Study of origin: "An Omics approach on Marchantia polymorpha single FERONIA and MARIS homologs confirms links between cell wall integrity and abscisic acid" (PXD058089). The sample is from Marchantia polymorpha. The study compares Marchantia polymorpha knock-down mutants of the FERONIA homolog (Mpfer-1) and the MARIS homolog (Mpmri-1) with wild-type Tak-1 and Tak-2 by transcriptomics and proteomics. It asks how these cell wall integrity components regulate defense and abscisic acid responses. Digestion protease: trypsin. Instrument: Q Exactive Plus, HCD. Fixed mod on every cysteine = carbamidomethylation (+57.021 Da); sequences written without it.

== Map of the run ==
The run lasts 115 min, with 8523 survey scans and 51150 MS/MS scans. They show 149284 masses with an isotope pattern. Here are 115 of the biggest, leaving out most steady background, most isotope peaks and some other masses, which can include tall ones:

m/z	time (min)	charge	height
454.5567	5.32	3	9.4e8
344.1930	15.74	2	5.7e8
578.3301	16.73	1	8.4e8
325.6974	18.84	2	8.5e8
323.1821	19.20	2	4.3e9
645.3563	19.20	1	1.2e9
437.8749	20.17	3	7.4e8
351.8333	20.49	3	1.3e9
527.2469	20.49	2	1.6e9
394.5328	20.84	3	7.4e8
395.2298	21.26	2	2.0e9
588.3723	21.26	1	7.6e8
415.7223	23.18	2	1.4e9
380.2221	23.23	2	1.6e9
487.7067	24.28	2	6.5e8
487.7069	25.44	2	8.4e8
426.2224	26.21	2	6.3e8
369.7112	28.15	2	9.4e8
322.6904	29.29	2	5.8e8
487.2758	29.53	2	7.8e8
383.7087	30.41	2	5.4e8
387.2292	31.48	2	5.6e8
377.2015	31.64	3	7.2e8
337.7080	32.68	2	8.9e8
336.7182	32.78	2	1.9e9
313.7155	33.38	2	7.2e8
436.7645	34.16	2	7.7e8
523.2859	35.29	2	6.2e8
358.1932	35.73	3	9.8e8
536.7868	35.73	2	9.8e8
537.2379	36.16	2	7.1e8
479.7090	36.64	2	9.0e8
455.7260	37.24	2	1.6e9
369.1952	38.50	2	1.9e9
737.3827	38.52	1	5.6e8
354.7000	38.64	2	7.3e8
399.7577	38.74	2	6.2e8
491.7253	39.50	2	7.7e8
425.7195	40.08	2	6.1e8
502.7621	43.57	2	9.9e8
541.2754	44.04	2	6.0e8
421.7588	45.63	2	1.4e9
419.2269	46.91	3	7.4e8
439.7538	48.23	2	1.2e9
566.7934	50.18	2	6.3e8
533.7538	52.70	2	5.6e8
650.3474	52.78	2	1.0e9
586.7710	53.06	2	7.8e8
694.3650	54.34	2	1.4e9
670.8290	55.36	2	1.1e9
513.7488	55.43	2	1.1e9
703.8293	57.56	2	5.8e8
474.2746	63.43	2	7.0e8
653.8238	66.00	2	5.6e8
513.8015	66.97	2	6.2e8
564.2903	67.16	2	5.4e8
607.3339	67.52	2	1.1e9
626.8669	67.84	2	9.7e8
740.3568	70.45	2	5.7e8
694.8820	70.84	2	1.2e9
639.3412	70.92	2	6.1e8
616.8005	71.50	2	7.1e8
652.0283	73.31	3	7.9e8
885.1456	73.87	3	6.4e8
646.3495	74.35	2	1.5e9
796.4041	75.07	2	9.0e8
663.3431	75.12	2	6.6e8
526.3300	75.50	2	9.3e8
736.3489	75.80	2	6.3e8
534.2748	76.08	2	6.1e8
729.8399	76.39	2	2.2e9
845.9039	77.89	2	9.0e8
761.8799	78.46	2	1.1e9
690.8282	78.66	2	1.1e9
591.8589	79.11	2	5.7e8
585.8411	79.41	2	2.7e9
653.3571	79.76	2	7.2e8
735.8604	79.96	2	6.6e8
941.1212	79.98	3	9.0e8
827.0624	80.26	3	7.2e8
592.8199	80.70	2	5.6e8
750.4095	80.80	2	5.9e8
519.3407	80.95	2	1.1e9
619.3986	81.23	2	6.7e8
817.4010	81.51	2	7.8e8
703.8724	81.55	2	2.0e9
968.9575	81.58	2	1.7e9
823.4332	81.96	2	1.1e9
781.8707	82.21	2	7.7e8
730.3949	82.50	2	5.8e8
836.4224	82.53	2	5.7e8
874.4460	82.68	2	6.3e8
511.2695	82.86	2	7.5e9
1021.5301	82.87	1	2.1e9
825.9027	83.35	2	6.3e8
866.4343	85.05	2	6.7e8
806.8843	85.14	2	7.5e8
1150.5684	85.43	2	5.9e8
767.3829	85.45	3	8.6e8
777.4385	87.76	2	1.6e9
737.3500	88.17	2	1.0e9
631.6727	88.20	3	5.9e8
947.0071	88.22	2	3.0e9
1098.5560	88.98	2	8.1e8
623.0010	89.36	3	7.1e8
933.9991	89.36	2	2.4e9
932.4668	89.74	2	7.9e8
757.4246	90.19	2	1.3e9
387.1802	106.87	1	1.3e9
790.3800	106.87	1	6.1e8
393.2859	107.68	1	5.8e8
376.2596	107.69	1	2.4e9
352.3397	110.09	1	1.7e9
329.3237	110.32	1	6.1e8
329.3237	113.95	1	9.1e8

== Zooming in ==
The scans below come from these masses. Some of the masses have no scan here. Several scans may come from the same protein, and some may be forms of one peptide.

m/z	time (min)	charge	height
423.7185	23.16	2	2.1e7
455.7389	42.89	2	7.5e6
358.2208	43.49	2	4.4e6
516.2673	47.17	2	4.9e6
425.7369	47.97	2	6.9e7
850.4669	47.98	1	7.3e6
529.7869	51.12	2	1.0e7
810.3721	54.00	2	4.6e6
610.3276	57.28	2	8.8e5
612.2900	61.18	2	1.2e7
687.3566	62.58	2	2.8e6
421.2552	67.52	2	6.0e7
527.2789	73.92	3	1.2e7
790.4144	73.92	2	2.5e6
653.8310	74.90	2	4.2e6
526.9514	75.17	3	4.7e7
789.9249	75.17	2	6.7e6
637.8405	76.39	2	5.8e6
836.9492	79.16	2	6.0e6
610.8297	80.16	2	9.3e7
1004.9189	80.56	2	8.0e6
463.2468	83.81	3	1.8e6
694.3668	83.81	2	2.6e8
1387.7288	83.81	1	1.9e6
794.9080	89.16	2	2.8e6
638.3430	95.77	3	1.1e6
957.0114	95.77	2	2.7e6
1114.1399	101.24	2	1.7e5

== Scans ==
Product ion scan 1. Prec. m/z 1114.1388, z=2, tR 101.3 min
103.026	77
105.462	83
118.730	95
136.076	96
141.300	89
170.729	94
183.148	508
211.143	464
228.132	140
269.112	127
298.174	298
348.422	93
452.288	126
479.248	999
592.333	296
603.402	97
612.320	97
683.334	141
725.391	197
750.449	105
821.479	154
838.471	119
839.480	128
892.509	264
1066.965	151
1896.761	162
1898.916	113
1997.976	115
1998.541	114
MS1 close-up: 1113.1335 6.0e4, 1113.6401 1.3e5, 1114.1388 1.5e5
Fragment annotation: nothing assigned
Best hit: unidentified

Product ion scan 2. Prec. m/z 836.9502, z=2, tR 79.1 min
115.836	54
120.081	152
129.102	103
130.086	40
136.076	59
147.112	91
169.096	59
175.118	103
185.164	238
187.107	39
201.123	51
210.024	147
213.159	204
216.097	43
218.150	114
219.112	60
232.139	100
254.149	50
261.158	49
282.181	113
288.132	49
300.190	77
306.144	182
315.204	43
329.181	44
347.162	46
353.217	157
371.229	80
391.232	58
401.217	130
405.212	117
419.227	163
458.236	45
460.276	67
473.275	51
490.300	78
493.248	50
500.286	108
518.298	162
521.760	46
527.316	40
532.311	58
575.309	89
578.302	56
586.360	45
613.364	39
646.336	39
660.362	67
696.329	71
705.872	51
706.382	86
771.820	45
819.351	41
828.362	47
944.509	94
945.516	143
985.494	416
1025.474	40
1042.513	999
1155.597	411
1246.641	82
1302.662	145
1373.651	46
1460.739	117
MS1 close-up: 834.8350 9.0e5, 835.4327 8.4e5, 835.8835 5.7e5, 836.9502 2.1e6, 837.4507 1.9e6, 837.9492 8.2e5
Fragment annotation: 120.08 -> immonium F | 129.10 -> y1-H2O | 130.09 -> y1-NH3 | 147.11 -> y1 | 185.16 -> a2 | 201.12 -> y2-NH3 | 213.16 -> b2 | 218.15 -> y2 | 219.11 -> int. AF | 261.16 -> int. FL | 282.18 -> b3-H2O | 288.13 -> int. SAF-H2O | 300.19 -> b3 | 306.14 -> int. SAF | 329.18 -> y3-H2O | 353.22 -> b4-H2O | 371.23 -> b4 | 419.23 -> int. LSAF | 460.28 -> y4 | 490.30 -> a5 | 493.25 -> y9²⁺ | 500.29 -> b5-H2O | 518.30 -> b5 | 521.76 -> y10²⁺ | 575.31 -> y5 | 578.30 -> y11²⁺ | 613.36 -> b6-H2O | 646.34 -> y6 | 985.49 -> y9 | 1042.51 -> y10 | 1155.60 -> y11 | 1302.66 -> y12 | 1460.74 -> y14
Best hit: VLSAFLGPNQADIEAK, 99%
Source protein: Plant heme peroxidase family profile domain-containing protein (AXG93_154s1120, A0A176VI51)

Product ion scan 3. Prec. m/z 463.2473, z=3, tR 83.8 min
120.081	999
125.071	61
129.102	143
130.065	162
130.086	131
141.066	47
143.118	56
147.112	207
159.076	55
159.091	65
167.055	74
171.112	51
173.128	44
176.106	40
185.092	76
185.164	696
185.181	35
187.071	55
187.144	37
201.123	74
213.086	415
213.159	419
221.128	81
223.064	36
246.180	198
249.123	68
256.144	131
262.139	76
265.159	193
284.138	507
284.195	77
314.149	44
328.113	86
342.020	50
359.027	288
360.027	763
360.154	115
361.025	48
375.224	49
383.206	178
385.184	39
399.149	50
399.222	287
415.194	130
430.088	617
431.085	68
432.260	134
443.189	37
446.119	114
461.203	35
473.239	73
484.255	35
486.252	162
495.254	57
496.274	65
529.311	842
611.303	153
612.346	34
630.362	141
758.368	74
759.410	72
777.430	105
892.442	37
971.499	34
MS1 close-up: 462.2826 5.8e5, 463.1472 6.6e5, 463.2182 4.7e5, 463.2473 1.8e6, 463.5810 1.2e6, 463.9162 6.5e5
Fragment annotation: 120.08 -> immonium F | 129.10 -> y1-H2O | 130.09 -> y1-NH3 | 143.12 -> int. VA-CO | 147.11 -> y1 | 159.08 -> int. AD-CO | 159.09 -> immonium W | 171.11 -> int. VA | 185.09 -> int. DP-CO | 185.16 -> a2 | 187.07 -> int. AD | 213.09 -> int. DP | 213.16 -> b2 | 221.13 -> int. FT-CO | 246.18 -> y2 | 249.12 -> int. FT | 256.14 -> int. PW-CO | 265.16 -> y4²⁺ | 284.14 -> int. PW | 284.20 -> b3 | 328.11 -> int. DPD | 360.15 -> int. PDF | 383.21 -> int. PWV | 385.18 -> int. TPW | 399.15 -> int. ADPD | 399.22 -> b4 | 432.26 -> y3 | 461.20 -> int. PDFT | 484.26 -> int. TPWV | 486.25 -> y8-H2O²⁺ | 495.25 -> y8²⁺ | 496.27 -> b5 | 529.31 -> y4 | 611.30 -> b6 | 612.35 -> y5-H2O | 630.36 -> y5 | 758.37 -> b7 | 759.41 -> y6-H2O | 777.43 -> y6 | 971.50 -> y8-H2O
Best hit: LVADPDFTPWVK, 99%
Source protein: Plant heme peroxidase family profile domain-containing protein (AXG93_154s1120, A0A176VI51)

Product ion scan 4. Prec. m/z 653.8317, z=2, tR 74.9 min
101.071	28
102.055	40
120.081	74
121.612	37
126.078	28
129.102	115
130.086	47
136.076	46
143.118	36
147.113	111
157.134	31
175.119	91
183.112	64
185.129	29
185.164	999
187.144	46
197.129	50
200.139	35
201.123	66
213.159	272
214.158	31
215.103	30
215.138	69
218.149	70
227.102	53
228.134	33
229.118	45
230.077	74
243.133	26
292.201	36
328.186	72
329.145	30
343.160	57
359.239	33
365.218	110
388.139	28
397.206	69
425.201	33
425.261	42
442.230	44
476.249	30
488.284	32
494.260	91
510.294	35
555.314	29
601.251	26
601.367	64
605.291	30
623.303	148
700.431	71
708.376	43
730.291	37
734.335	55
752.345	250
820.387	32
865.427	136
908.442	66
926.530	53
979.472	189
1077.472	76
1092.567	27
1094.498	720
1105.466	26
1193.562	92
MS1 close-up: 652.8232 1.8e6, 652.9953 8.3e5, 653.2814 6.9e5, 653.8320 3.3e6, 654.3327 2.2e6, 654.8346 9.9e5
Fragment annotation: 102.06 -> immonium E | 120.08 -> immonium F | 129.10 -> y1-H2O | 130.09 -> y1-NH3 | 147.11 -> y1 | 185.16 -> a2 | 200.14 -> y2-H2O | 201.12 -> y2-NH3 | 213.16 -> b2 | 215.10 -> int. VD | 215.14 -> int. LE-CO | 218.15 -> y2 | 228.13 -> int. NL | 230.08 -> int. DN | 243.13 -> int. LE | 328.19 -> b3 | 329.15 -> int. VDN | 343.16 -> int. DNL | 365.22 -> y3 | 425.20 -> b4-NH3 | 442.23 -> b4 | 476.25 -> y4-H2O | 494.26 -> y4 | 555.31 -> b5 | 605.29 -> y5-H2O | 623.30 -> y5 | 734.34 -> y6-H2O | 752.35 -> y6 | 865.43 -> y7 | 979.47 -> y8 | 1077.47 -> y9-NH3 | 1094.50 -> y9 | 1193.56 -> y10
Best hit: LVDNLEEEFAK, 99%
Source protein: Uncharacterized protein (Mp_4g16280, A0AAF6BAG4)

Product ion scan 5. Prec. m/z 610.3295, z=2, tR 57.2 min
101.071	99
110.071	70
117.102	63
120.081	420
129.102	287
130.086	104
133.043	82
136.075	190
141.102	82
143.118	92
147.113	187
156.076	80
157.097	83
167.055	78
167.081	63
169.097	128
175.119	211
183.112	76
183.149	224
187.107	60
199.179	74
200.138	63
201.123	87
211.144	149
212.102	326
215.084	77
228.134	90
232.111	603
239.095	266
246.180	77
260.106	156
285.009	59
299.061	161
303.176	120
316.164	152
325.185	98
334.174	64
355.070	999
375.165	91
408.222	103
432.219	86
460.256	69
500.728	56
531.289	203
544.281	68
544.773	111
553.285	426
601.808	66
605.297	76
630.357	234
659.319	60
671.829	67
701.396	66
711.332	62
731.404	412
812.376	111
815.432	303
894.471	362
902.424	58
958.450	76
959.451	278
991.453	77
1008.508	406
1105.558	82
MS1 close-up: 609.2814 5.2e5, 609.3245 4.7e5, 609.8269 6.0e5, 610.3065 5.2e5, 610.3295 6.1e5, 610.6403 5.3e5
Fragment annotation: 101.07 -> immonium Q | 136.08 -> immonium Y | 175.12 -> y1 | 183.15 -> a2 | 211.14 -> b2 | 303.18 -> y2 | 325.19 -> b3 | 375.17 -> int. PNY | 432.22 -> y3 | 531.29 -> y4 | 544.28 -> y9-H2O²⁺ | 544.77 -> y9-NH3²⁺ | 553.29 -> y9²⁺ | 630.36 -> y5 | 731.40 -> y6 | 894.47 -> y7 | 1008.51 -> y8 | 1105.56 -> y9
Best hit: LPNYTVVEQR selected as M+1, 99%
Source protein: Phospholipase C (Mp_4g11070, A0AAF6B8P2)

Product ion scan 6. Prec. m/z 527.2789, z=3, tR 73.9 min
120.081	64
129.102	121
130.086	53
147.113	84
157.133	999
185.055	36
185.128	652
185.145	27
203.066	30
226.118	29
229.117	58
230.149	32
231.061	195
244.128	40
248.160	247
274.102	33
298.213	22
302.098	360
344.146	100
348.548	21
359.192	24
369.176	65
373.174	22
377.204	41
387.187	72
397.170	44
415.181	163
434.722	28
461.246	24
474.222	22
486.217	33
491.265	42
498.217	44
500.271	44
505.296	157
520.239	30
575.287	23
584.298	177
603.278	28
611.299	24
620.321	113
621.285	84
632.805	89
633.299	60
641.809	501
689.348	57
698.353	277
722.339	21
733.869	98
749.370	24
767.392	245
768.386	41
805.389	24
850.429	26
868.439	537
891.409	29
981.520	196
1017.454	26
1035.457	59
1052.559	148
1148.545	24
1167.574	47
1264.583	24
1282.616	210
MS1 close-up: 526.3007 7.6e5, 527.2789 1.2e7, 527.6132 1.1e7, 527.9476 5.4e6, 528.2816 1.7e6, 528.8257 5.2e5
Fragment annotation: 120.08 -> immonium F | 129.10 -> y1-H2O | 130.09 -> y1-NH3 | 147.11 -> y1 | 157.13 -> a2 | 185.13 -> b2 | 203.07 -> int. N[+0.9840]D-CO | 229.12 -> int. LN[+0.9840] | 230.15 -> y2-H2O | 231.06 -> int. N[+0.9840]D | 244.13 -> int. DK | 248.16 -> y2 | 298.21 -> b3 | 302.10 -> int. N[+0.9840]DA | 344.15 -> int. LN[+0.9840]D | 359.19 -> y3-H2O | 377.20 -> y3 | 415.18 -> int. ALN[+0.9840]D | 434.72 -> y7²⁺ | 491.27 -> y8²⁺ | 505.30 -> y4 | 520.24 -> int. FDKE | 575.29 -> y10-H2O²⁺ | 584.30 -> y10²⁺ | 620.32 -> y5 | 632.81 -> y11-H2O²⁺ | 633.30 -> y11-NH3²⁺ | 641.81 -> y11²⁺ | 689.35 -> y12-H2O²⁺ | 698.35 -> y12²⁺ | 733.87 -> y13²⁺ | 767.39 -> y6 | 850.43 -> y7-H2O | 868.44 -> y7 | 981.52 -> y8 | 1052.56 -> y9 | 1282.62 -> y11
Best hit: LALN[+0.9840]DALTFDKETK, 99%
Source protein: Plant heme peroxidase family profile domain-containing protein (AXG93_154s1120, A0A176VI51)

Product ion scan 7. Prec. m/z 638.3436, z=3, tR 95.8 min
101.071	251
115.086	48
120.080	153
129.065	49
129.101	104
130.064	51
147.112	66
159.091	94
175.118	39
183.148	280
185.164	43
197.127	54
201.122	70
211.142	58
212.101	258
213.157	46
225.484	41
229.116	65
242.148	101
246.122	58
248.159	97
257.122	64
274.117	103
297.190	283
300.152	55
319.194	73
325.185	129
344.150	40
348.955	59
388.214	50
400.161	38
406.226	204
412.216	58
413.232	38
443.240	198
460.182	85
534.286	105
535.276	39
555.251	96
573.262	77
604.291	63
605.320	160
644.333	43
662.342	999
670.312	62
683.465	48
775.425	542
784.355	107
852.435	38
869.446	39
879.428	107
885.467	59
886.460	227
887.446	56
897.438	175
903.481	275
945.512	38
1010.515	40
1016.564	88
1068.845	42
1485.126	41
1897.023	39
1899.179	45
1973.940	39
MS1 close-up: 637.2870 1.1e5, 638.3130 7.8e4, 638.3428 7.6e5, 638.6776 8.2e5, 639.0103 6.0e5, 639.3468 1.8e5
Fragment annotation: 101.07 -> immonium Q | 129.07 -> int. GA | 129.10 -> y1-H2O | 147.11 -> y1 | 159.09 -> immonium W | 183.15 -> int. PI-CO | 201.12 -> int. IS | 211.14 -> int. PI | 212.10 -> b3 | 229.12 -> int. DL | 242.15 -> int. IQ | 246.12 -> int. SW-CO | 248.16 -> y2 | 257.12 -> int. GAQ | 274.12 -> int. SW | 297.19 -> a4 | 300.15 -> int. ADL | 319.19 -> y3 | 325.19 -> b4 | 388.21 -> y8²⁺ | 406.23 -> y4 | 412.22 -> b5 | 413.23 -> int. ADLI | 443.24 -> y9-H2O²⁺ | 460.18 -> int. SWAD | 534.29 -> y5 | 605.32 -> y6 | 644.33 -> y7-H2O | 662.34 -> y7 | 670.31 -> int. PISWAD | 775.43 -> y8 | 784.36 -> b8 | 869.45 -> a9 | 879.43 -> b9-H2O | 885.47 -> y9-H2O | 886.46 -> y9-NH3 | 897.44 -> b9 | 903.48 -> y9 | 1010.52 -> b10 | 1016.56 -> y10
Best hit: GGPISWADLIQLGAQSATK, 99%
Source protein: Plant heme peroxidase family profile domain-containing protein (AXG93_154s1120, A0A176VI51)

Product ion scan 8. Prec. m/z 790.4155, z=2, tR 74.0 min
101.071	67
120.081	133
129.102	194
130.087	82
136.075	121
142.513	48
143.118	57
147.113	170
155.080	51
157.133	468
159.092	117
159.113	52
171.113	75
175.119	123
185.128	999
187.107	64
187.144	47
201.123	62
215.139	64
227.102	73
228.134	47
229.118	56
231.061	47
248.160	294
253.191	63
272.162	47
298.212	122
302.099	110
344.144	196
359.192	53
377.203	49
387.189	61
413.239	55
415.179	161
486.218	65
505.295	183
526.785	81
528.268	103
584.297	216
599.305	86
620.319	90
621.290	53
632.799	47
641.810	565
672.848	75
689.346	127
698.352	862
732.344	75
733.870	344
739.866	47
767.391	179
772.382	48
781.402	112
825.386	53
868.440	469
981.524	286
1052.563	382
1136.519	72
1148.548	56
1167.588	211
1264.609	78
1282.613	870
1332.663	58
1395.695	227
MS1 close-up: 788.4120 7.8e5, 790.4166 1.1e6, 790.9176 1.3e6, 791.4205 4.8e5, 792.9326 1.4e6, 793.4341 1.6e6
Same neutral mass as scan 6, at another charge and at about the same time. Recurring here: scan 6's y7, y8, y9, y10²⁺, y11, y11²⁺, y12²⁺ and y13²⁺.
Fragment annotation: 120.08 -> immonium F | 129.10 -> y1-H2O | 130.09 -> y1-NH3 | 147.11 -> y1 | 157.13 -> a2 | 185.13 -> b2 | 187.14 -> int. LT-CO | 201.12 -> int. LN[+0.9840]-CO | 215.14 -> int. LT | 229.12 -> int. LN[+0.9840] | 231.06 -> int. N[+0.9840]D | 248.16 -> y2 | 298.21 -> b3 | 302.10 -> int. N[+0.9840]DA | 344.14 -> int. LN[+0.9840]D | 359.19 -> y3-H2O | 377.20 -> y3 | 413.24 -> b4 | 415.18 -> int. ALN[+0.9840]D | 505.30 -> y4 | 526.79 -> y9²⁺ | 528.27 -> b5 | 584.30 -> y10²⁺ | 599.31 -> b6 | 620.32 -> y5 | 632.80 -> y11-H2O²⁺ | 641.81 -> y11²⁺ | 689.35 -> y12-H2O²⁺ | 698.35 -> y12²⁺ | 733.87 -> y13²⁺ | 767.39 -> y6 | 781.40 -> precursor-H2O²⁺ | 868.44 -> y7 | 981.52 -> y8 | 1052.56 -> y9 | 1167.59 -> y10 | 1264.61 -> y11-H2O | 1282.61 -> y11 | 1332.66 -> b12 | 1395.70 -> y12
Best hit: LALN[+0.9840]DALTFDKETK, 99%
Source protein: Plant heme peroxidase family profile domain-containing protein (AXG93_154s1120, A0A176VI51)

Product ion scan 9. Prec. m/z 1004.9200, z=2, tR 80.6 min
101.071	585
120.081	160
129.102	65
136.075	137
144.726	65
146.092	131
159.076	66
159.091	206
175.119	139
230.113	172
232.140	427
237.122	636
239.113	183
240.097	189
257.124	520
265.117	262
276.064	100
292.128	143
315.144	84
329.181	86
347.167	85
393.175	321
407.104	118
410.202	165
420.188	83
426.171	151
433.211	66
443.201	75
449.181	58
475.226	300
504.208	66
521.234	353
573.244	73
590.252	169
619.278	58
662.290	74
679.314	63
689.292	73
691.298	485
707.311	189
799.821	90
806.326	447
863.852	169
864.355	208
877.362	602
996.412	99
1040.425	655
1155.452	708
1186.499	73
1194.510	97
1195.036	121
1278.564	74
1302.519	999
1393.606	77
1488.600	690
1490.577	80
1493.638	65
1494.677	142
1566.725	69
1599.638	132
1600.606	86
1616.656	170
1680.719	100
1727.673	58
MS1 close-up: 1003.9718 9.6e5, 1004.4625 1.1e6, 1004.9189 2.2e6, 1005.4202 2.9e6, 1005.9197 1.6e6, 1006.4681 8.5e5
Fragment annotation: 101.07 -> immonium Q | 120.08 -> immonium F | 136.08 -> immonium Y | 159.09 -> immonium W | 175.12 -> y1 | 232.14 -> y2 | 237.12 -> a2 | 257.12 -> int. QQ | 265.12 -> b2 | 292.13 -> int. YQ | 315.14 -> int. QW | 347.17 -> y3 | 393.18 -> b3 | 420.19 -> int. YQQ | 443.20 -> int. QQW | 449.18 -> int. WFD | 475.23 -> y4 | 504.21 -> b4-NH3 | 521.23 -> b4 | 590.25 -> y5 | 679.31 -> a5 | 691.30 -> y6 | 707.31 -> b5 | 799.82 -> y13-H2O²⁺ | 806.33 -> y7 | 863.85 -> y14-H2O²⁺ | 864.36 -> y14-NH3²⁺ | 877.36 -> y8 | 996.41 -> precursor-NH3²⁺ | 1040.43 -> y9 | 1155.45 -> y10 | 1302.52 -> y11 | 1488.60 -> y12 | 1599.64 -> y13-NH3 | 1616.66 -> y13 | 1727.67 -> y14-NH3
Best hit: TYQQWFDYADTDQDGR, 99%
Source protein: Uncharacterized protein (Mp_4g16280, A0AAF6BAG4)

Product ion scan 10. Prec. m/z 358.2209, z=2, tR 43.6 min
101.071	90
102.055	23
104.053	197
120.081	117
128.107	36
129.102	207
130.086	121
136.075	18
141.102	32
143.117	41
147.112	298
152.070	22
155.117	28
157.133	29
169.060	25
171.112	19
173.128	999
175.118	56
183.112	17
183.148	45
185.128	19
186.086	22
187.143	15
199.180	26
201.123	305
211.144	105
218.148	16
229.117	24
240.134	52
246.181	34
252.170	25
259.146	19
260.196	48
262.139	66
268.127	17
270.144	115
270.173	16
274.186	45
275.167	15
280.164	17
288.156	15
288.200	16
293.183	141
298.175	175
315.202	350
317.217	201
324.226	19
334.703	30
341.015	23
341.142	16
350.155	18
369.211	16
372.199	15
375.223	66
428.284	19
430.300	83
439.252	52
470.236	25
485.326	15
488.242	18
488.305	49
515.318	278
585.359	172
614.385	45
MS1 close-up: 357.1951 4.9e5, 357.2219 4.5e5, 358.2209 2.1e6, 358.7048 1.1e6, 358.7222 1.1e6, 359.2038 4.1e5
Fragment annotation: 129.10 -> y1-H2O | 130.09 -> y1-NH3 | 147.11 -> y1 | 173.13 -> a2 | 183.11 -> b2-H2O | 183.15 -> int. LP-CO | 201.12 -> b2 | 211.14 -> int. LP | 218.15 -> y2 | 270.14 -> b3-H2O | 288.16 -> b3 | 298.18 -> y3-NH3 | 315.20 -> y3 | 369.21 -> int. SLPA | 428.28 -> y4 | 515.32 -> y5
Best hit: SISLPAK, 75%
Source protein: non-specific serine/threonine protein kinase (AXG93_4382s1030, A0A176VNU7), if the peptide is right

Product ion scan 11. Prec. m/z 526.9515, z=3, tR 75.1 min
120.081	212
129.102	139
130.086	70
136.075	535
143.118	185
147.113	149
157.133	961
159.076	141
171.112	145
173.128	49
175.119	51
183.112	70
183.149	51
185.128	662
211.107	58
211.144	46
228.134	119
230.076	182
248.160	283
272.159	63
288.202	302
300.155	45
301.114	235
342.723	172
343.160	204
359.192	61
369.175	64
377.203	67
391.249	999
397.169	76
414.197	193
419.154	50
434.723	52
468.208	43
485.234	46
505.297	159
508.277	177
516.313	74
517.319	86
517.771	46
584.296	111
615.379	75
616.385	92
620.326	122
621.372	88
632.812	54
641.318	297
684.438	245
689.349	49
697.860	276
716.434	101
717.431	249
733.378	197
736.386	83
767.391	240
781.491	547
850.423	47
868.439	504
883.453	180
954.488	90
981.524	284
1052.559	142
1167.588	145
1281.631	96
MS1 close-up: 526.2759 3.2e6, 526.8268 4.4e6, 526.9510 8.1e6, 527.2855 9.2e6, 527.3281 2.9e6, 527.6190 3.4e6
Against scan 6, this peptide measures about 0.98 Da lighter. The peaks in common include scan 6's y4, y5, y6, y7, y7²⁺, y8, y9 and y10²⁺. Shifted by that mass, divided by the ion's charge: that scan's y11 to 1281.63, y11²⁺ to 641.32, y12²⁺ to 697.86, y13²⁺ to 733.38.
Fragment annotation: 120.08 -> immonium F | 129.10 -> y1-H2O | 130.09 -> y1-NH3 | 147.11 -> y1 | 157.13 -> a2 | 185.13 -> b2 | 228.13 -> int. LN | 230.08 -> int. ND | 248.16 -> y2 | 300.16 -> int. DAL | 301.11 -> int. NDA | 343.16 -> int. LND | 359.19 -> y3-H2O | 377.20 -> y3 | 414.20 -> int. ALND | 434.72 -> y7²⁺ | 505.30 -> y4 | 584.30 -> y10²⁺ | 620.33 -> y5 | 641.32 -> y11²⁺ | 689.35 -> y12-NH3²⁺ | 697.86 -> y12²⁺ | 733.38 -> y13²⁺ | 767.39 -> y6 | 850.42 -> y7-H2O | 868.44 -> y7 | 981.52 -> y8 | 1052.56 -> y9 | 1167.59 -> y10 | 1281.63 -> y11
Best hit: LALNDALTFDKETK, 99%
Source protein: Plant heme peroxidase family profile domain-containing protein (AXG93_154s1120, A0A176VI51)

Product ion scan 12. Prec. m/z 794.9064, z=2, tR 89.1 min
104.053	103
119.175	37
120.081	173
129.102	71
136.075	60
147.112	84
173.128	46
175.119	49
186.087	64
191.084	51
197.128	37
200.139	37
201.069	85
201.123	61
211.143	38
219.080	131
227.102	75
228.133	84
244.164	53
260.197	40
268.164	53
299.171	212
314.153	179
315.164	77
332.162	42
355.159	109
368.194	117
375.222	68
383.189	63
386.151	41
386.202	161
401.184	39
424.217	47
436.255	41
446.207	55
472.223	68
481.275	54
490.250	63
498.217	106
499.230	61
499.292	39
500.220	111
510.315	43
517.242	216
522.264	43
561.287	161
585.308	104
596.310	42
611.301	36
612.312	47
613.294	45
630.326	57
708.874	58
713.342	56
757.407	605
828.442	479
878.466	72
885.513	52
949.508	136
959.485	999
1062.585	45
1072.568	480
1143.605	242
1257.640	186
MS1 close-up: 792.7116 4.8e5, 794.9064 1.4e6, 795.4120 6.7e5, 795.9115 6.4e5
Fragment annotation: 104.05 -> immonium M | 129.10 -> y1-H2O | 147.11 -> y1 | 173.13 -> int. SL-CO | 186.09 -> int. NA | 191.08 -> a2 | 197.13 -> int. PV | 200.14 -> int. LN-CO | 201.07 -> b2-H2O | 201.12 -> int. SL | 219.08 -> b2 | 228.13 -> int. LN | 260.20 -> y2 | 268.16 -> int. APV | 299.17 -> int. LNA | 314.15 -> b3-H2O | 315.16 -> int. SLN | 332.16 -> b3 | 375.22 -> y3 | 383.19 -> int. PVAD | 386.20 -> int. SLNA | 446.21 -> b4 | 490.25 -> y4 | 498.22 -> int. PVADD | 499.23 -> b5-H2O | 500.22 -> b5-NH3 | 517.24 -> b5 | 561.29 -> y5 | 611.30 -> int. PVADDL | 612.31 -> b6-H2O | 613.29 -> b6-NH3 | 630.33 -> b6 | 757.41 -> y7 | 828.44 -> y8 | 959.49 -> y9 | 1072.57 -> y10 | 1143.61 -> y11 | 1257.64 -> y12
Best hit: MSLNAIMAPVADDLK, 99%
Source protein: Solanesyl diphosphate synthase (AXG93_509s1320, A0A176W998)

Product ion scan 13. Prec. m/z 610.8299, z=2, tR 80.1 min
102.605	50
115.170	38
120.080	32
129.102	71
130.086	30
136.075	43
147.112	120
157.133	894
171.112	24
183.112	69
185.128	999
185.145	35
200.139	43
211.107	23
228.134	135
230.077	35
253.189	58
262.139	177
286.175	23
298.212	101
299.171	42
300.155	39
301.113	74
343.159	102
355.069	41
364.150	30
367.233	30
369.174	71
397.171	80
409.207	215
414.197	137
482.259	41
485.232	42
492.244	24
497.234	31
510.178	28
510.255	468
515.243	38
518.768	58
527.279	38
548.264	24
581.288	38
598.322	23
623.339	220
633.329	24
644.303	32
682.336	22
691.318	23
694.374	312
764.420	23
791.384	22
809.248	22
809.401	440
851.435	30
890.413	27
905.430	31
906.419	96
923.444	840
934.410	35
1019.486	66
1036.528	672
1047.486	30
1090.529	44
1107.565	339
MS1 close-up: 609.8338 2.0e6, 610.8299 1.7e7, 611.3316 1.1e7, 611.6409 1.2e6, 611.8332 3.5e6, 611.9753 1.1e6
Compared with scan 11, this peptide measures about 358.19 Da lighter. Recurring here: that scan's b2 and y1. Shifted by that mass: scan 11's y5 to 262.14 (y2 here), y6 to 409.21 (y3 here), y7 to 510.26 (y4 here), y8 to 623.34 (y5 here), y9 to 694.37 (y6 here).
Fragment annotation: 120.08 -> immonium F | 129.10 -> y1-H2O | 130.09 -> y1-NH3 | 147.11 -> y1 | 157.13 -> a2 | 185.13 -> b2 | 200.14 -> int. LN-CO | 228.13 -> int. LN | 230.08 -> int. ND | 262.14 -> y2 | 286.18 -> int. ALT | 298.21 -> b3 | 299.17 -> int. ALN | 300.16 -> int. DAL | 301.11 -> int. NDA | 343.16 -> int. LND | 364.15 -> int. TFD | 409.21 -> y3 | 414.20 -> int. ALND | 492.24 -> y4-H2O | 510.26 -> y4 | 518.77 -> y9²⁺ | 527.28 -> b5 | 581.29 -> b6-NH3 | 598.32 -> b6 | 623.34 -> y5 | 694.37 -> y6 | 791.38 -> y7-H2O | 809.40 -> y7 | 905.43 -> y8-H2O | 906.42 -> y8-NH3 | 923.44 -> y8 | 1036.53 -> y9 | 1090.53 -> y10-NH3 | 1107.57 -> y10
Best hit: LALNDALTFDK, 99%
Source protein: Plant heme peroxidase family profile domain-containing protein (AXG93_154s1120, A0A176VI51)

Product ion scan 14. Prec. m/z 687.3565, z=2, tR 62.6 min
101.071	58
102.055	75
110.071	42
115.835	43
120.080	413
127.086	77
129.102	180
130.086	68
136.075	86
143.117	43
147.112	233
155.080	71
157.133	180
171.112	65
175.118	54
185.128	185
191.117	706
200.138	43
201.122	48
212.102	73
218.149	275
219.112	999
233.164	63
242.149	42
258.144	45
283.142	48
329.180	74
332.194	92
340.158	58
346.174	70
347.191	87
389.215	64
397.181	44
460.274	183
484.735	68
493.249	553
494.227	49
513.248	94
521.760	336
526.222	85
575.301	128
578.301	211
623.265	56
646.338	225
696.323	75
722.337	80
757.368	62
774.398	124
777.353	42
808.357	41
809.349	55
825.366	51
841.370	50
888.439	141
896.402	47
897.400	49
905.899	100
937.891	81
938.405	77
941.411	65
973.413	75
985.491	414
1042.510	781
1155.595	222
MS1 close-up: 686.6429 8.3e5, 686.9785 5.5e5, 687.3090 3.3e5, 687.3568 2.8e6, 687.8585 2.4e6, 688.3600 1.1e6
Relative to scan 2, this peptide measures about 299.19 Da lighter. Recurring here: that scan's y5, y6, y9, y9²⁺, y10, y10²⁺, y11 and y11²⁺. Shifted by that mass: that scan's b5 to 219.11 (b2 here).
Fragment annotation: 101.07 -> immonium Q | 102.06 -> immonium E | 120.08 -> immonium F | 127.09 -> int. GP-CO | 129.10 -> y1-H2O | 130.09 -> y1-NH3 | 143.12 -> int. LG-CO | 147.11 -> y1 | 155.08 -> int. GP | 171.11 -> int. LG | 191.12 -> a2 | 200.14 -> y2-H2O | 201.12 -> y2-NH3 | 212.10 -> int. PN | 218.15 -> y2 | 219.11 -> b2 | 329.18 -> y3-H2O | 332.19 -> b3 | 340.16 -> int. PNQ | 347.19 -> y3 | 389.22 -> b4 | 397.18 -> int. GPNQ | 460.27 -> y4 | 484.74 -> y9-NH3²⁺ | 493.25 -> y9²⁺ | 513.25 -> y10-NH3²⁺ | 521.76 -> y10²⁺ | 526.22 -> int. PNQAD | 575.30 -> y5 | 578.30 -> y11²⁺ | 646.34 -> y6 | 757.37 -> y7-NH3 | 774.40 -> y7 | 888.44 -> y8 | 897.40 -> b9-NH3 | 985.49 -> y9 | 1042.51 -> y10 | 1155.60 -> y11
Best hit: AFLGPNQADIEAK, 99%
Source protein: Plant heme peroxidase family profile domain-containing protein (AXG93_154s1120, A0A176VI51)

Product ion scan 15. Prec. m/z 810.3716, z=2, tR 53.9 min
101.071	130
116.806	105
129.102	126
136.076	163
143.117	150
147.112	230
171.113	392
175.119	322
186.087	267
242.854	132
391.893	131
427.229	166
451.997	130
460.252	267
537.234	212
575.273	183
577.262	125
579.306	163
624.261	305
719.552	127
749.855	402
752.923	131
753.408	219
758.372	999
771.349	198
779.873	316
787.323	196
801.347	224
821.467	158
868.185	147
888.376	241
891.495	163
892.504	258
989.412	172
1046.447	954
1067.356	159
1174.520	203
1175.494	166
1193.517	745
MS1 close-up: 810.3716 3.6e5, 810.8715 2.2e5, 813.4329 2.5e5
Fragment annotation: 101.07 -> immonium Q | 129.10 -> y1-H2O | 136.08 -> immonium Y | 143.12 -> a2 | 147.11 -> y1 | 171.11 -> b2 | 186.09 -> int. GQ | 427.23 -> b5 | 537.23 -> y4 | 624.26 -> y5 | 787.32 -> y6 | 888.38 -> y7 | 989.41 -> y8 | 1046.45 -> y9 | 1175.49 -> y10-H2O | 1193.52 -> y10
Best hit: LGAGQFGTTYSCTEK, 99%
Source protein: non-specific serine/threonine protein kinase (AXG93_4382s1030, A0A176VNU7)

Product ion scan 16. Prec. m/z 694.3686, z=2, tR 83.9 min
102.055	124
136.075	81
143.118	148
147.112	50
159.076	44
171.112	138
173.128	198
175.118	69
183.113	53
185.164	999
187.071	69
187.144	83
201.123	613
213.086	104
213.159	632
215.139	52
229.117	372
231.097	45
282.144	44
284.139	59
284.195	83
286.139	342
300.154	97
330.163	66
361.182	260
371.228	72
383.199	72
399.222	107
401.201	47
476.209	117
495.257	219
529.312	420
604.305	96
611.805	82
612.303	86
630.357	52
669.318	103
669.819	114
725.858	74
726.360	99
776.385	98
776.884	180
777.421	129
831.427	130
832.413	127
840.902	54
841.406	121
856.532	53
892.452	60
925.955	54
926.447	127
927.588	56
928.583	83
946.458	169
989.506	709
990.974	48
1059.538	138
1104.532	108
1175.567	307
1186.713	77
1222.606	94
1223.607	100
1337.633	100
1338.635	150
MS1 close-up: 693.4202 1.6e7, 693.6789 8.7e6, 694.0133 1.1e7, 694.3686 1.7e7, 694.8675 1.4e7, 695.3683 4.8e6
The same neutral mass as scan 3, in a different charge state and at about the same time. Recurring here: that scan's b2, b3, b4, y1, y4, y5, y6 and y8²⁺.
Fragment annotation: 143.12 -> int. VA-CO | 147.11 -> y1 | 159.08 -> int. AD-CO | 171.11 -> int. VA | 185.16 -> a2 | 187.07 -> int. AD | 213.09 -> int. DP | 213.16 -> b2 | 284.14 -> int. PW | 284.20 -> b3 | 286.14 -> int. VAD | 371.23 -> a4 | 399.22 -> b4 | 495.26 -> y8²⁺ | 529.31 -> y4 | 630.36 -> y5 | 777.42 -> y6 | 841.41 -> b8-H2O | 892.45 -> y7 | 989.51 -> y8 | 1104.53 -> y9 | 1175.57 -> y10 | 1223.61 -> b11-H2O
Best hit: LVADPDFTPWVK, 99%
Source protein: Plant heme peroxidase family profile domain-containing protein (AXG93_154s1120, A0A176VI51)

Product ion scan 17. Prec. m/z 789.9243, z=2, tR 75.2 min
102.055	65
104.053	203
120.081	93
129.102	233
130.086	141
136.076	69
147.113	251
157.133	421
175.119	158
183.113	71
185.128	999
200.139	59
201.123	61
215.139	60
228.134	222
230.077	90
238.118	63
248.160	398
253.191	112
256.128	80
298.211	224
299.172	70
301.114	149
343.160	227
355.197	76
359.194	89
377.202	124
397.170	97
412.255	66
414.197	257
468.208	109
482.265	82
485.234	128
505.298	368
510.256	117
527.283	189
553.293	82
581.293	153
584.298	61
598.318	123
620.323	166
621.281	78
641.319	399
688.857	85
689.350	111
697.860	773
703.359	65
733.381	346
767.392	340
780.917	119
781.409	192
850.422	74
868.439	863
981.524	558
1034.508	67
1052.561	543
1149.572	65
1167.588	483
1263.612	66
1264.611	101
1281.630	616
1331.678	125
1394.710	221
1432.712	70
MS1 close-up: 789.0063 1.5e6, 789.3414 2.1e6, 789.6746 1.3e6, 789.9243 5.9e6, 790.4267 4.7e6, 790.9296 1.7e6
The same neutral mass as scan 11, in a different charge state and at about the same time. Shared peaks include scan 11's y8, y9, y10, y10²⁺, y11, y11²⁺, y12²⁺ and y13²⁺.
Fragment annotation: 102.06 -> immonium E | 120.08 -> immonium F | 129.10 -> y1-H2O | 130.09 -> y1-NH3 | 147.11 -> y1 | 157.13 -> a2 | 185.13 -> b2 | 200.14 -> int. LN-CO | 215.14 -> int. LT | 228.13 -> int. LN | 230.08 -> int. ND | 248.16 -> y2 | 298.21 -> b3 | 299.17 -> int. ALN | 301.11 -> int. NDA | 343.16 -> int. LND | 359.19 -> y3-H2O | 377.20 -> y3 | 412.26 -> b4 | 414.20 -> int. ALND | 482.27 -> y8-H2O²⁺ | 505.30 -> y4 | 510.26 -> b5-NH3 | 527.28 -> b5 | 581.29 -> b6-NH3 | 584.30 -> y10²⁺ | 598.32 -> b6 | 620.32 -> y5 | 641.32 -> y11²⁺ | 688.86 -> y12-H2O²⁺ | 689.35 -> y12-NH3²⁺ | 697.86 -> y12²⁺ | 733.38 -> y13²⁺ | 767.39 -> y6 | 780.92 -> precursor-H2O²⁺ | 781.41 -> precursor-NH3²⁺ | 850.42 -> y7-H2O | 868.44 -> y7 | 981.52 -> y8 | 1052.56 -> y9 | 1149.57 -> y10-H2O | 1167.59 -> y10 | 1263.61 -> y11-H2O | 1264.61 -> y11-NH3 | 1281.63 -> y11 | 1331.68 -> b12 | 1394.71 -> y12
Best hit: LALNDALTFDKETK, 99%
Source protein: Plant heme peroxidase family profile domain-containing protein (AXG93_154s1120, A0A176VI51)

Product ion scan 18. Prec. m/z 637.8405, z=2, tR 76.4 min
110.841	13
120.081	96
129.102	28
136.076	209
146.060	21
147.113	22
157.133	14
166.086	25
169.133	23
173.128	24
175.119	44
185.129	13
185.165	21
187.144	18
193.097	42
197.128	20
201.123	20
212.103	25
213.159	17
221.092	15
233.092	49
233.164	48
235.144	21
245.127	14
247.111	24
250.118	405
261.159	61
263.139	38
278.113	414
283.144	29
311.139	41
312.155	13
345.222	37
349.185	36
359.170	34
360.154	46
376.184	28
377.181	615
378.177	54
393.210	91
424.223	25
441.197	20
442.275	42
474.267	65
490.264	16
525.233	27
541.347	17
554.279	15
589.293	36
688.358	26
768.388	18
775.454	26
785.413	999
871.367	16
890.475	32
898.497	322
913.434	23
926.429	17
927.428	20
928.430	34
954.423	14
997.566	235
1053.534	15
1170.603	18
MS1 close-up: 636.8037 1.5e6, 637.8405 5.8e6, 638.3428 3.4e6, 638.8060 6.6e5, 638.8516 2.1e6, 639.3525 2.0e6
Fragment annotation: 136.08 -> immonium Y | 169.13 -> int. PV-CO | 175.12 -> y1 | 185.17 -> int. VI-CO | 197.13 -> int. PV | 213.16 -> int. VI | 235.14 -> int. YV-CO | 250.12 -> a2 | 263.14 -> int. YV | 278.11 -> b2 | 312.16 -> int. PVD | 345.22 -> y3 | 349.19 -> a3 | 359.17 -> b3-H2O | 360.15 -> b3-NH3 | 377.18 -> b3 | 393.21 -> y7²⁺ | 441.20 -> int. PVDE | 474.27 -> y4 | 490.26 -> b4 | 554.28 -> int. PVDEI | 589.29 -> y5 | 688.36 -> y6 | 768.39 -> y7-NH3 | 785.41 -> y7 | 898.50 -> y8 | 913.43 -> b8-NH3 | 997.57 -> y9
Best hit: NYVIPVDEIGR, 99%
Source protein: Peptidase A1 domain-containing protein (AXG93_3337s1050, A0A176W4R2)

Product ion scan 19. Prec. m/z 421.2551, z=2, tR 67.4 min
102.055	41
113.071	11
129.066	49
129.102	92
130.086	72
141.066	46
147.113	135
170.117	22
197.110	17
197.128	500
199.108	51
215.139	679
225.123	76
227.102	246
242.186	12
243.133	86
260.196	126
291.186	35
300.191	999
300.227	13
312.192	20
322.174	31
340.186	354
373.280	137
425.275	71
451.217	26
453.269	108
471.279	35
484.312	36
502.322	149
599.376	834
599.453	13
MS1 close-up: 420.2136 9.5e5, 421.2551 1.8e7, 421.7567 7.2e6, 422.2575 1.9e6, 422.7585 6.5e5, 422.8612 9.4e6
Fragment annotation: 102.06 -> a1 | 129.10 -> y1-H2O | 130.09 -> y1-NH3 | 147.11 -> y1 | 199.11 -> int. PE-CO | 215.14 -> a2 | 225.12 -> b2-H2O | 227.10 -> int. PE | 242.19 -> y2-H2O | 243.13 -> b2 | 260.20 -> y2 | 291.19 -> y5-H2O²⁺ | 300.19 -> y5²⁺ | 312.19 -> a3 | 322.17 -> b3-H2O | 340.19 -> b3 | 373.28 -> y3 | 451.22 -> b4-H2O | 453.27 -> int. LPEL | 484.31 -> y4-H2O | 502.32 -> y4 | 599.38 -> y5
Best hit: ELPELLK, 50%; else EIPELLK, 50%
Leucine and isoleucine cannot be told apart here.
Source protein: Uncharacterized protein (Mp_4g16280, A0AAF6BAG4)

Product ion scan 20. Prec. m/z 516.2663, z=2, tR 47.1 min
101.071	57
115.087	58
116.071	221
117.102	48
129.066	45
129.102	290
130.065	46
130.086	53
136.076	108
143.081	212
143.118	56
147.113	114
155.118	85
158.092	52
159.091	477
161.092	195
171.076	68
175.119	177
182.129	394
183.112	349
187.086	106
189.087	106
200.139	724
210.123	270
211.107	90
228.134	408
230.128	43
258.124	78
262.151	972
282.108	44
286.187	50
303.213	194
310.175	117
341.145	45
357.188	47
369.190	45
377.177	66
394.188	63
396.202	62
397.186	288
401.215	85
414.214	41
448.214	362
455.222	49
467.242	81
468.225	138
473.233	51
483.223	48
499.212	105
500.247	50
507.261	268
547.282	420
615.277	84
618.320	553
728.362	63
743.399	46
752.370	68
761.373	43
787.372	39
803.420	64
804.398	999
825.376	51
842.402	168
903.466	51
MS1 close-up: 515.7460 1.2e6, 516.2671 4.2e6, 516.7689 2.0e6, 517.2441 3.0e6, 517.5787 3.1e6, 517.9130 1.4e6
Fragment annotation: 101.07 -> a1 | 158.09 -> y1-NH3 | 159.09 -> immonium W | 175.12 -> y1 | 200.14 -> a2 | 210.12 -> b2-H2O | 211.11 -> b2-NH3 | 228.13 -> b2 | 230.13 -> int. WA-CO | 258.12 -> int. WA | 262.15 -> y2 | 377.18 -> y3 | 394.19 -> y7-NH3²⁺ | 396.20 -> b3-H2O | 397.19 -> b3-NH3 | 414.21 -> b3 | 448.21 -> y4 | 467.24 -> b4-H2O | 468.23 -> b4-NH3 | 507.26 -> precursor-H2O²⁺ | 547.28 -> y5 | 618.32 -> y6 | 752.37 -> b7-H2O | 787.37 -> y7-NH3 | 804.40 -> y7 | 903.47 -> y8
Best hit: QVWAVADSR, 99%
Source protein: Uncharacterized protein (Mp_4g16280, A0AAF6BAG4)

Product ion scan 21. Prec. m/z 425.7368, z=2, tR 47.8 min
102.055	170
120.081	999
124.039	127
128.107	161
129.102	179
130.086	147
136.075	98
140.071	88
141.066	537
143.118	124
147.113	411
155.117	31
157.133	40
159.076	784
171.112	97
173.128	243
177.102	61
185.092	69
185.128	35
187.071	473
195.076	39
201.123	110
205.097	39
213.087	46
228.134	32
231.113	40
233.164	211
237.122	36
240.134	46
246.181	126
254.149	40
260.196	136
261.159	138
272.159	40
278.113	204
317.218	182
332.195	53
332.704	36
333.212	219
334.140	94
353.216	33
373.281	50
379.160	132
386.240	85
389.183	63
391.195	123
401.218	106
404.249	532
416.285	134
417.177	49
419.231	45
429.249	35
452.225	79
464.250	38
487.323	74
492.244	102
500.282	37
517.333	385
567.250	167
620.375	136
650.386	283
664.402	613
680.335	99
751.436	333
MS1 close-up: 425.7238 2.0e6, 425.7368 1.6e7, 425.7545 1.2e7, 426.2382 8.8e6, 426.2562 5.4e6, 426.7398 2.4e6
Fragment annotation: 102.06 -> immonium E | 120.08 -> immonium F | 129.10 -> y1-H2O | 130.09 -> y1-NH3 | 147.11 -> y1 | 157.13 -> int. LA-CO | 159.08 -> a2 | 185.13 -> int. LA | 187.07 -> b2 | 233.16 -> int. FL-CO | 246.18 -> y2 | 254.15 -> int. LAS-H2O | 261.16 -> int. FL | 272.16 -> int. LAS | 332.20 -> int. FLA | 332.70 -> y6²⁺ | 333.21 -> y3 | 334.14 -> b3 | 386.24 -> y4-H2O | 404.25 -> y4 | 419.23 -> int. FLAS | 517.33 -> y5 | 664.40 -> y6
Best hit: GEFLASVK, 99%
Source protein: Plant heme peroxidase family profile domain-containing protein (AXG93_154s1120, A0A176VI51)

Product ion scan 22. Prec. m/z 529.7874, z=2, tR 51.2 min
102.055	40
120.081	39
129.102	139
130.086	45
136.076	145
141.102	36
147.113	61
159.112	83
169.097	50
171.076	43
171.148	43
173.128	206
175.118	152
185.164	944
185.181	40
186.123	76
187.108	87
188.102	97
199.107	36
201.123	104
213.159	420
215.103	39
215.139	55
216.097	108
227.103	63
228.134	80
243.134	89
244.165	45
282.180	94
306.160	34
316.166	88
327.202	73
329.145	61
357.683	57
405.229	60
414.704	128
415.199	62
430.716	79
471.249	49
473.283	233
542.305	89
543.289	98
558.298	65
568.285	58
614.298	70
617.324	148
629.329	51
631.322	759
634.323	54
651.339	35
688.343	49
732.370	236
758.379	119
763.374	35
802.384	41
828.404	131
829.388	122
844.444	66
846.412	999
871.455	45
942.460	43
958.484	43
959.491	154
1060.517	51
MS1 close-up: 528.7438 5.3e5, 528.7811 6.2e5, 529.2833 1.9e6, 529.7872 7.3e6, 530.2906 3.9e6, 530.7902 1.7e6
Fragment annotation: 102.06 -> immonium E | 175.12 -> y1 | 185.16 -> a2 | 188.10 -> int. NT-CO | 199.11 -> int. TP | 213.16 -> b2 | 216.10 -> int. NT | 227.10 -> int. PE | 228.13 -> int. LN | 306.16 -> y2 | 316.17 -> y5²⁺ | 327.20 -> b3 | 357.68 -> y6-H2O²⁺ | 405.23 -> y3 | 414.70 -> y7-H2O²⁺ | 415.20 -> y7-NH3²⁺ | 471.25 -> y8-H2O²⁺ | 614.30 -> y5-NH3 | 631.32 -> y5 | 732.37 -> y6 | 828.40 -> y7-H2O | 829.39 -> y7-NH3 | 846.41 -> y7 | 959.49 -> y8
Best hit: VLNTPEVMR, 99%
Source protein: Uncharacterized protein (Mp_4g16280, A0AAF6BAG4)

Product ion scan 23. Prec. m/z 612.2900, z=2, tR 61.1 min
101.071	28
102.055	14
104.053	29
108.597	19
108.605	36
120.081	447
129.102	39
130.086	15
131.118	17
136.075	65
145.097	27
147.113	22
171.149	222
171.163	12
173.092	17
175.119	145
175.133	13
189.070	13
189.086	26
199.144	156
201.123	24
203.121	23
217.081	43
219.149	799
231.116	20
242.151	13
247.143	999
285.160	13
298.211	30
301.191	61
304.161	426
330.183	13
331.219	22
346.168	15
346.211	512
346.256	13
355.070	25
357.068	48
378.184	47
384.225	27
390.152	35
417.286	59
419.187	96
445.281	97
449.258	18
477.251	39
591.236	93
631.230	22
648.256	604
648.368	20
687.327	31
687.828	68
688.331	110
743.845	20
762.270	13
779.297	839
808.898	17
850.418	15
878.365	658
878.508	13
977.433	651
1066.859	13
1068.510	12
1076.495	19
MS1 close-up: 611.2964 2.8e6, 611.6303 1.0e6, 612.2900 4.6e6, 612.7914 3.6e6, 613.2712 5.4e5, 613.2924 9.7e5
Fragment annotation: 102.06 -> immonium E | 104.05 -> immonium M | 120.08 -> immonium F | 171.15 -> int. VV-CO | 175.12 -> y1 | 189.07 -> int. MG | 199.14 -> int. VV | 203.12 -> int. VM-CO | 219.15 -> a2 | 231.12 -> int. VM | 247.14 -> b2 | 298.21 -> int. VVV | 304.16 -> y2 | 330.18 -> int. VVM | 346.21 -> b3 | 390.15 -> y7²⁺ | 417.29 -> a4 | 419.19 -> y3 | 445.28 -> b4 | 591.24 -> y5 | 631.23 -> y6-NH3 | 648.26 -> y6 | 762.27 -> y7-NH3 | 779.30 -> y7 | 878.37 -> y8 | 977.43 -> y9 | 1076.50 -> y10
Best hit: FVVVMGGDDER, 99%
Source protein: Uncharacterized protein (Mp_4g16280, A0AAF6BAG4)

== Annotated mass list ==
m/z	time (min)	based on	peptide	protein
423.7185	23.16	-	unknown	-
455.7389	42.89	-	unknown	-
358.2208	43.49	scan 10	SISLPAK (uncertain)	non-specific serine/threonine protein kinase (A0A176VNU7), if the peptide is right
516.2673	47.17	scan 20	QVWAVADSR	Uncharacterized protein (A0AAF6BAG4)
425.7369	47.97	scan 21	GEFLASVK	Plant heme peroxidase family profile domain-containing protein (A0A176VI51)
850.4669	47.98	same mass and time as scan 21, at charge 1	GEFLASVK	Plant heme peroxidase family profile domain-containing protein (A0A176VI51)
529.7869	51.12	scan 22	VLNTPEVMR	Uncharacterized protein (A0AAF6BAG4)
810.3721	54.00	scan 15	LGAGQFGTTYSCTEK	non-specific serine/threonine protein kinase (A0A176VNU7)
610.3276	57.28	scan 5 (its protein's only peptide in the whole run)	LPNYTVVEQR selected as M+1	Phospholipase C (A0AAF6B8P2) (rests on one peptide)
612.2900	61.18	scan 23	FVVVMGGDDER	Uncharacterized protein (A0AAF6BAG4)
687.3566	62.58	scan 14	AFLGPNQADIEAK	Plant heme peroxidase family profile domain-containing protein (A0A176VI51)
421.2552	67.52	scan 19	ELPELLK (I or L uncertain)	Uncharacterized protein (A0AAF6BAG4)
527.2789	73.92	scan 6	LALN[+0.9840]DALTFDKETK	Plant heme peroxidase family profile domain-containing protein (A0A176VI51)
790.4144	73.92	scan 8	LALN[+0.9840]DALTFDKETK	Plant heme peroxidase family profile domain-containing protein (A0A176VI51)
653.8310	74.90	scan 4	LVDNLEEEFAK	Uncharacterized protein (A0AAF6BAG4)
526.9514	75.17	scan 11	LALNDALTFDKETK	Plant heme peroxidase family profile domain-containing protein (A0A176VI51)
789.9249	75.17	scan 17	LALNDALTFDKETK	Plant heme peroxidase family profile domain-containing protein (A0A176VI51)
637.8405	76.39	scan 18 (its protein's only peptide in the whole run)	NYVIPVDEIGR	Peptidase A1 domain-containing protein (A0A176W4R2) (rests on one peptide)
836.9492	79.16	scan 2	VLSAFLGPNQADIEAK	Plant heme peroxidase family profile domain-containing protein (A0A176VI51)
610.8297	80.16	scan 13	LALNDALTFDK	Plant heme peroxidase family profile domain-containing protein (A0A176VI51)
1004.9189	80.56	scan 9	TYQQWFDYADTDQDGR	Uncharacterized protein (A0AAF6BAG4)
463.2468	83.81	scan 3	LVADPDFTPWVK	Plant heme peroxidase family profile domain-containing protein (A0A176VI51)
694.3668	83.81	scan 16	LVADPDFTPWVK	Plant heme peroxidase family profile domain-containing protein (A0A176VI51)
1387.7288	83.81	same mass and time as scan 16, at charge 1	LVADPDFTPWVK	Plant heme peroxidase family profile domain-containing protein (A0A176VI51)
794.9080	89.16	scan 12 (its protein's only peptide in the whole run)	MSLNAIMAPVADDLK	Solanesyl diphosphate synthase (A0A176W998) (rests on one peptide)
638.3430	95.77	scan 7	GGPISWADLIQLGAQSATK	Plant heme peroxidase family profile domain-containing protein (A0A176VI51)
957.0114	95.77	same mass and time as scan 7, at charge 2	GGPISWADLIQLGAQSATK	Plant heme peroxidase family profile domain-containing protein (A0A176VI51)
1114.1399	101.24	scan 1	unknown	-

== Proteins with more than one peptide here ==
- Scans 2, 3, 6, 7, 8, 11, 13, 14, 16, 17 and 21: 7 peptides of Plant heme peroxidase family profile domain-containing protein (AXG93_154s1120, A0A176VI51). These scans cover residues 97-104, 124-137, 177-195 and 274-301 of its 483 residues.
- Scans 4, 9, 19, 20, 22 and 23: 6 peptides of Uncharacterized protein (Mp_4g16280, A0AAF6BAG4). These scans cover residues 18-33, 55-63, 236-246, 382-390, 474-484 and 532-538 of its 545 residues.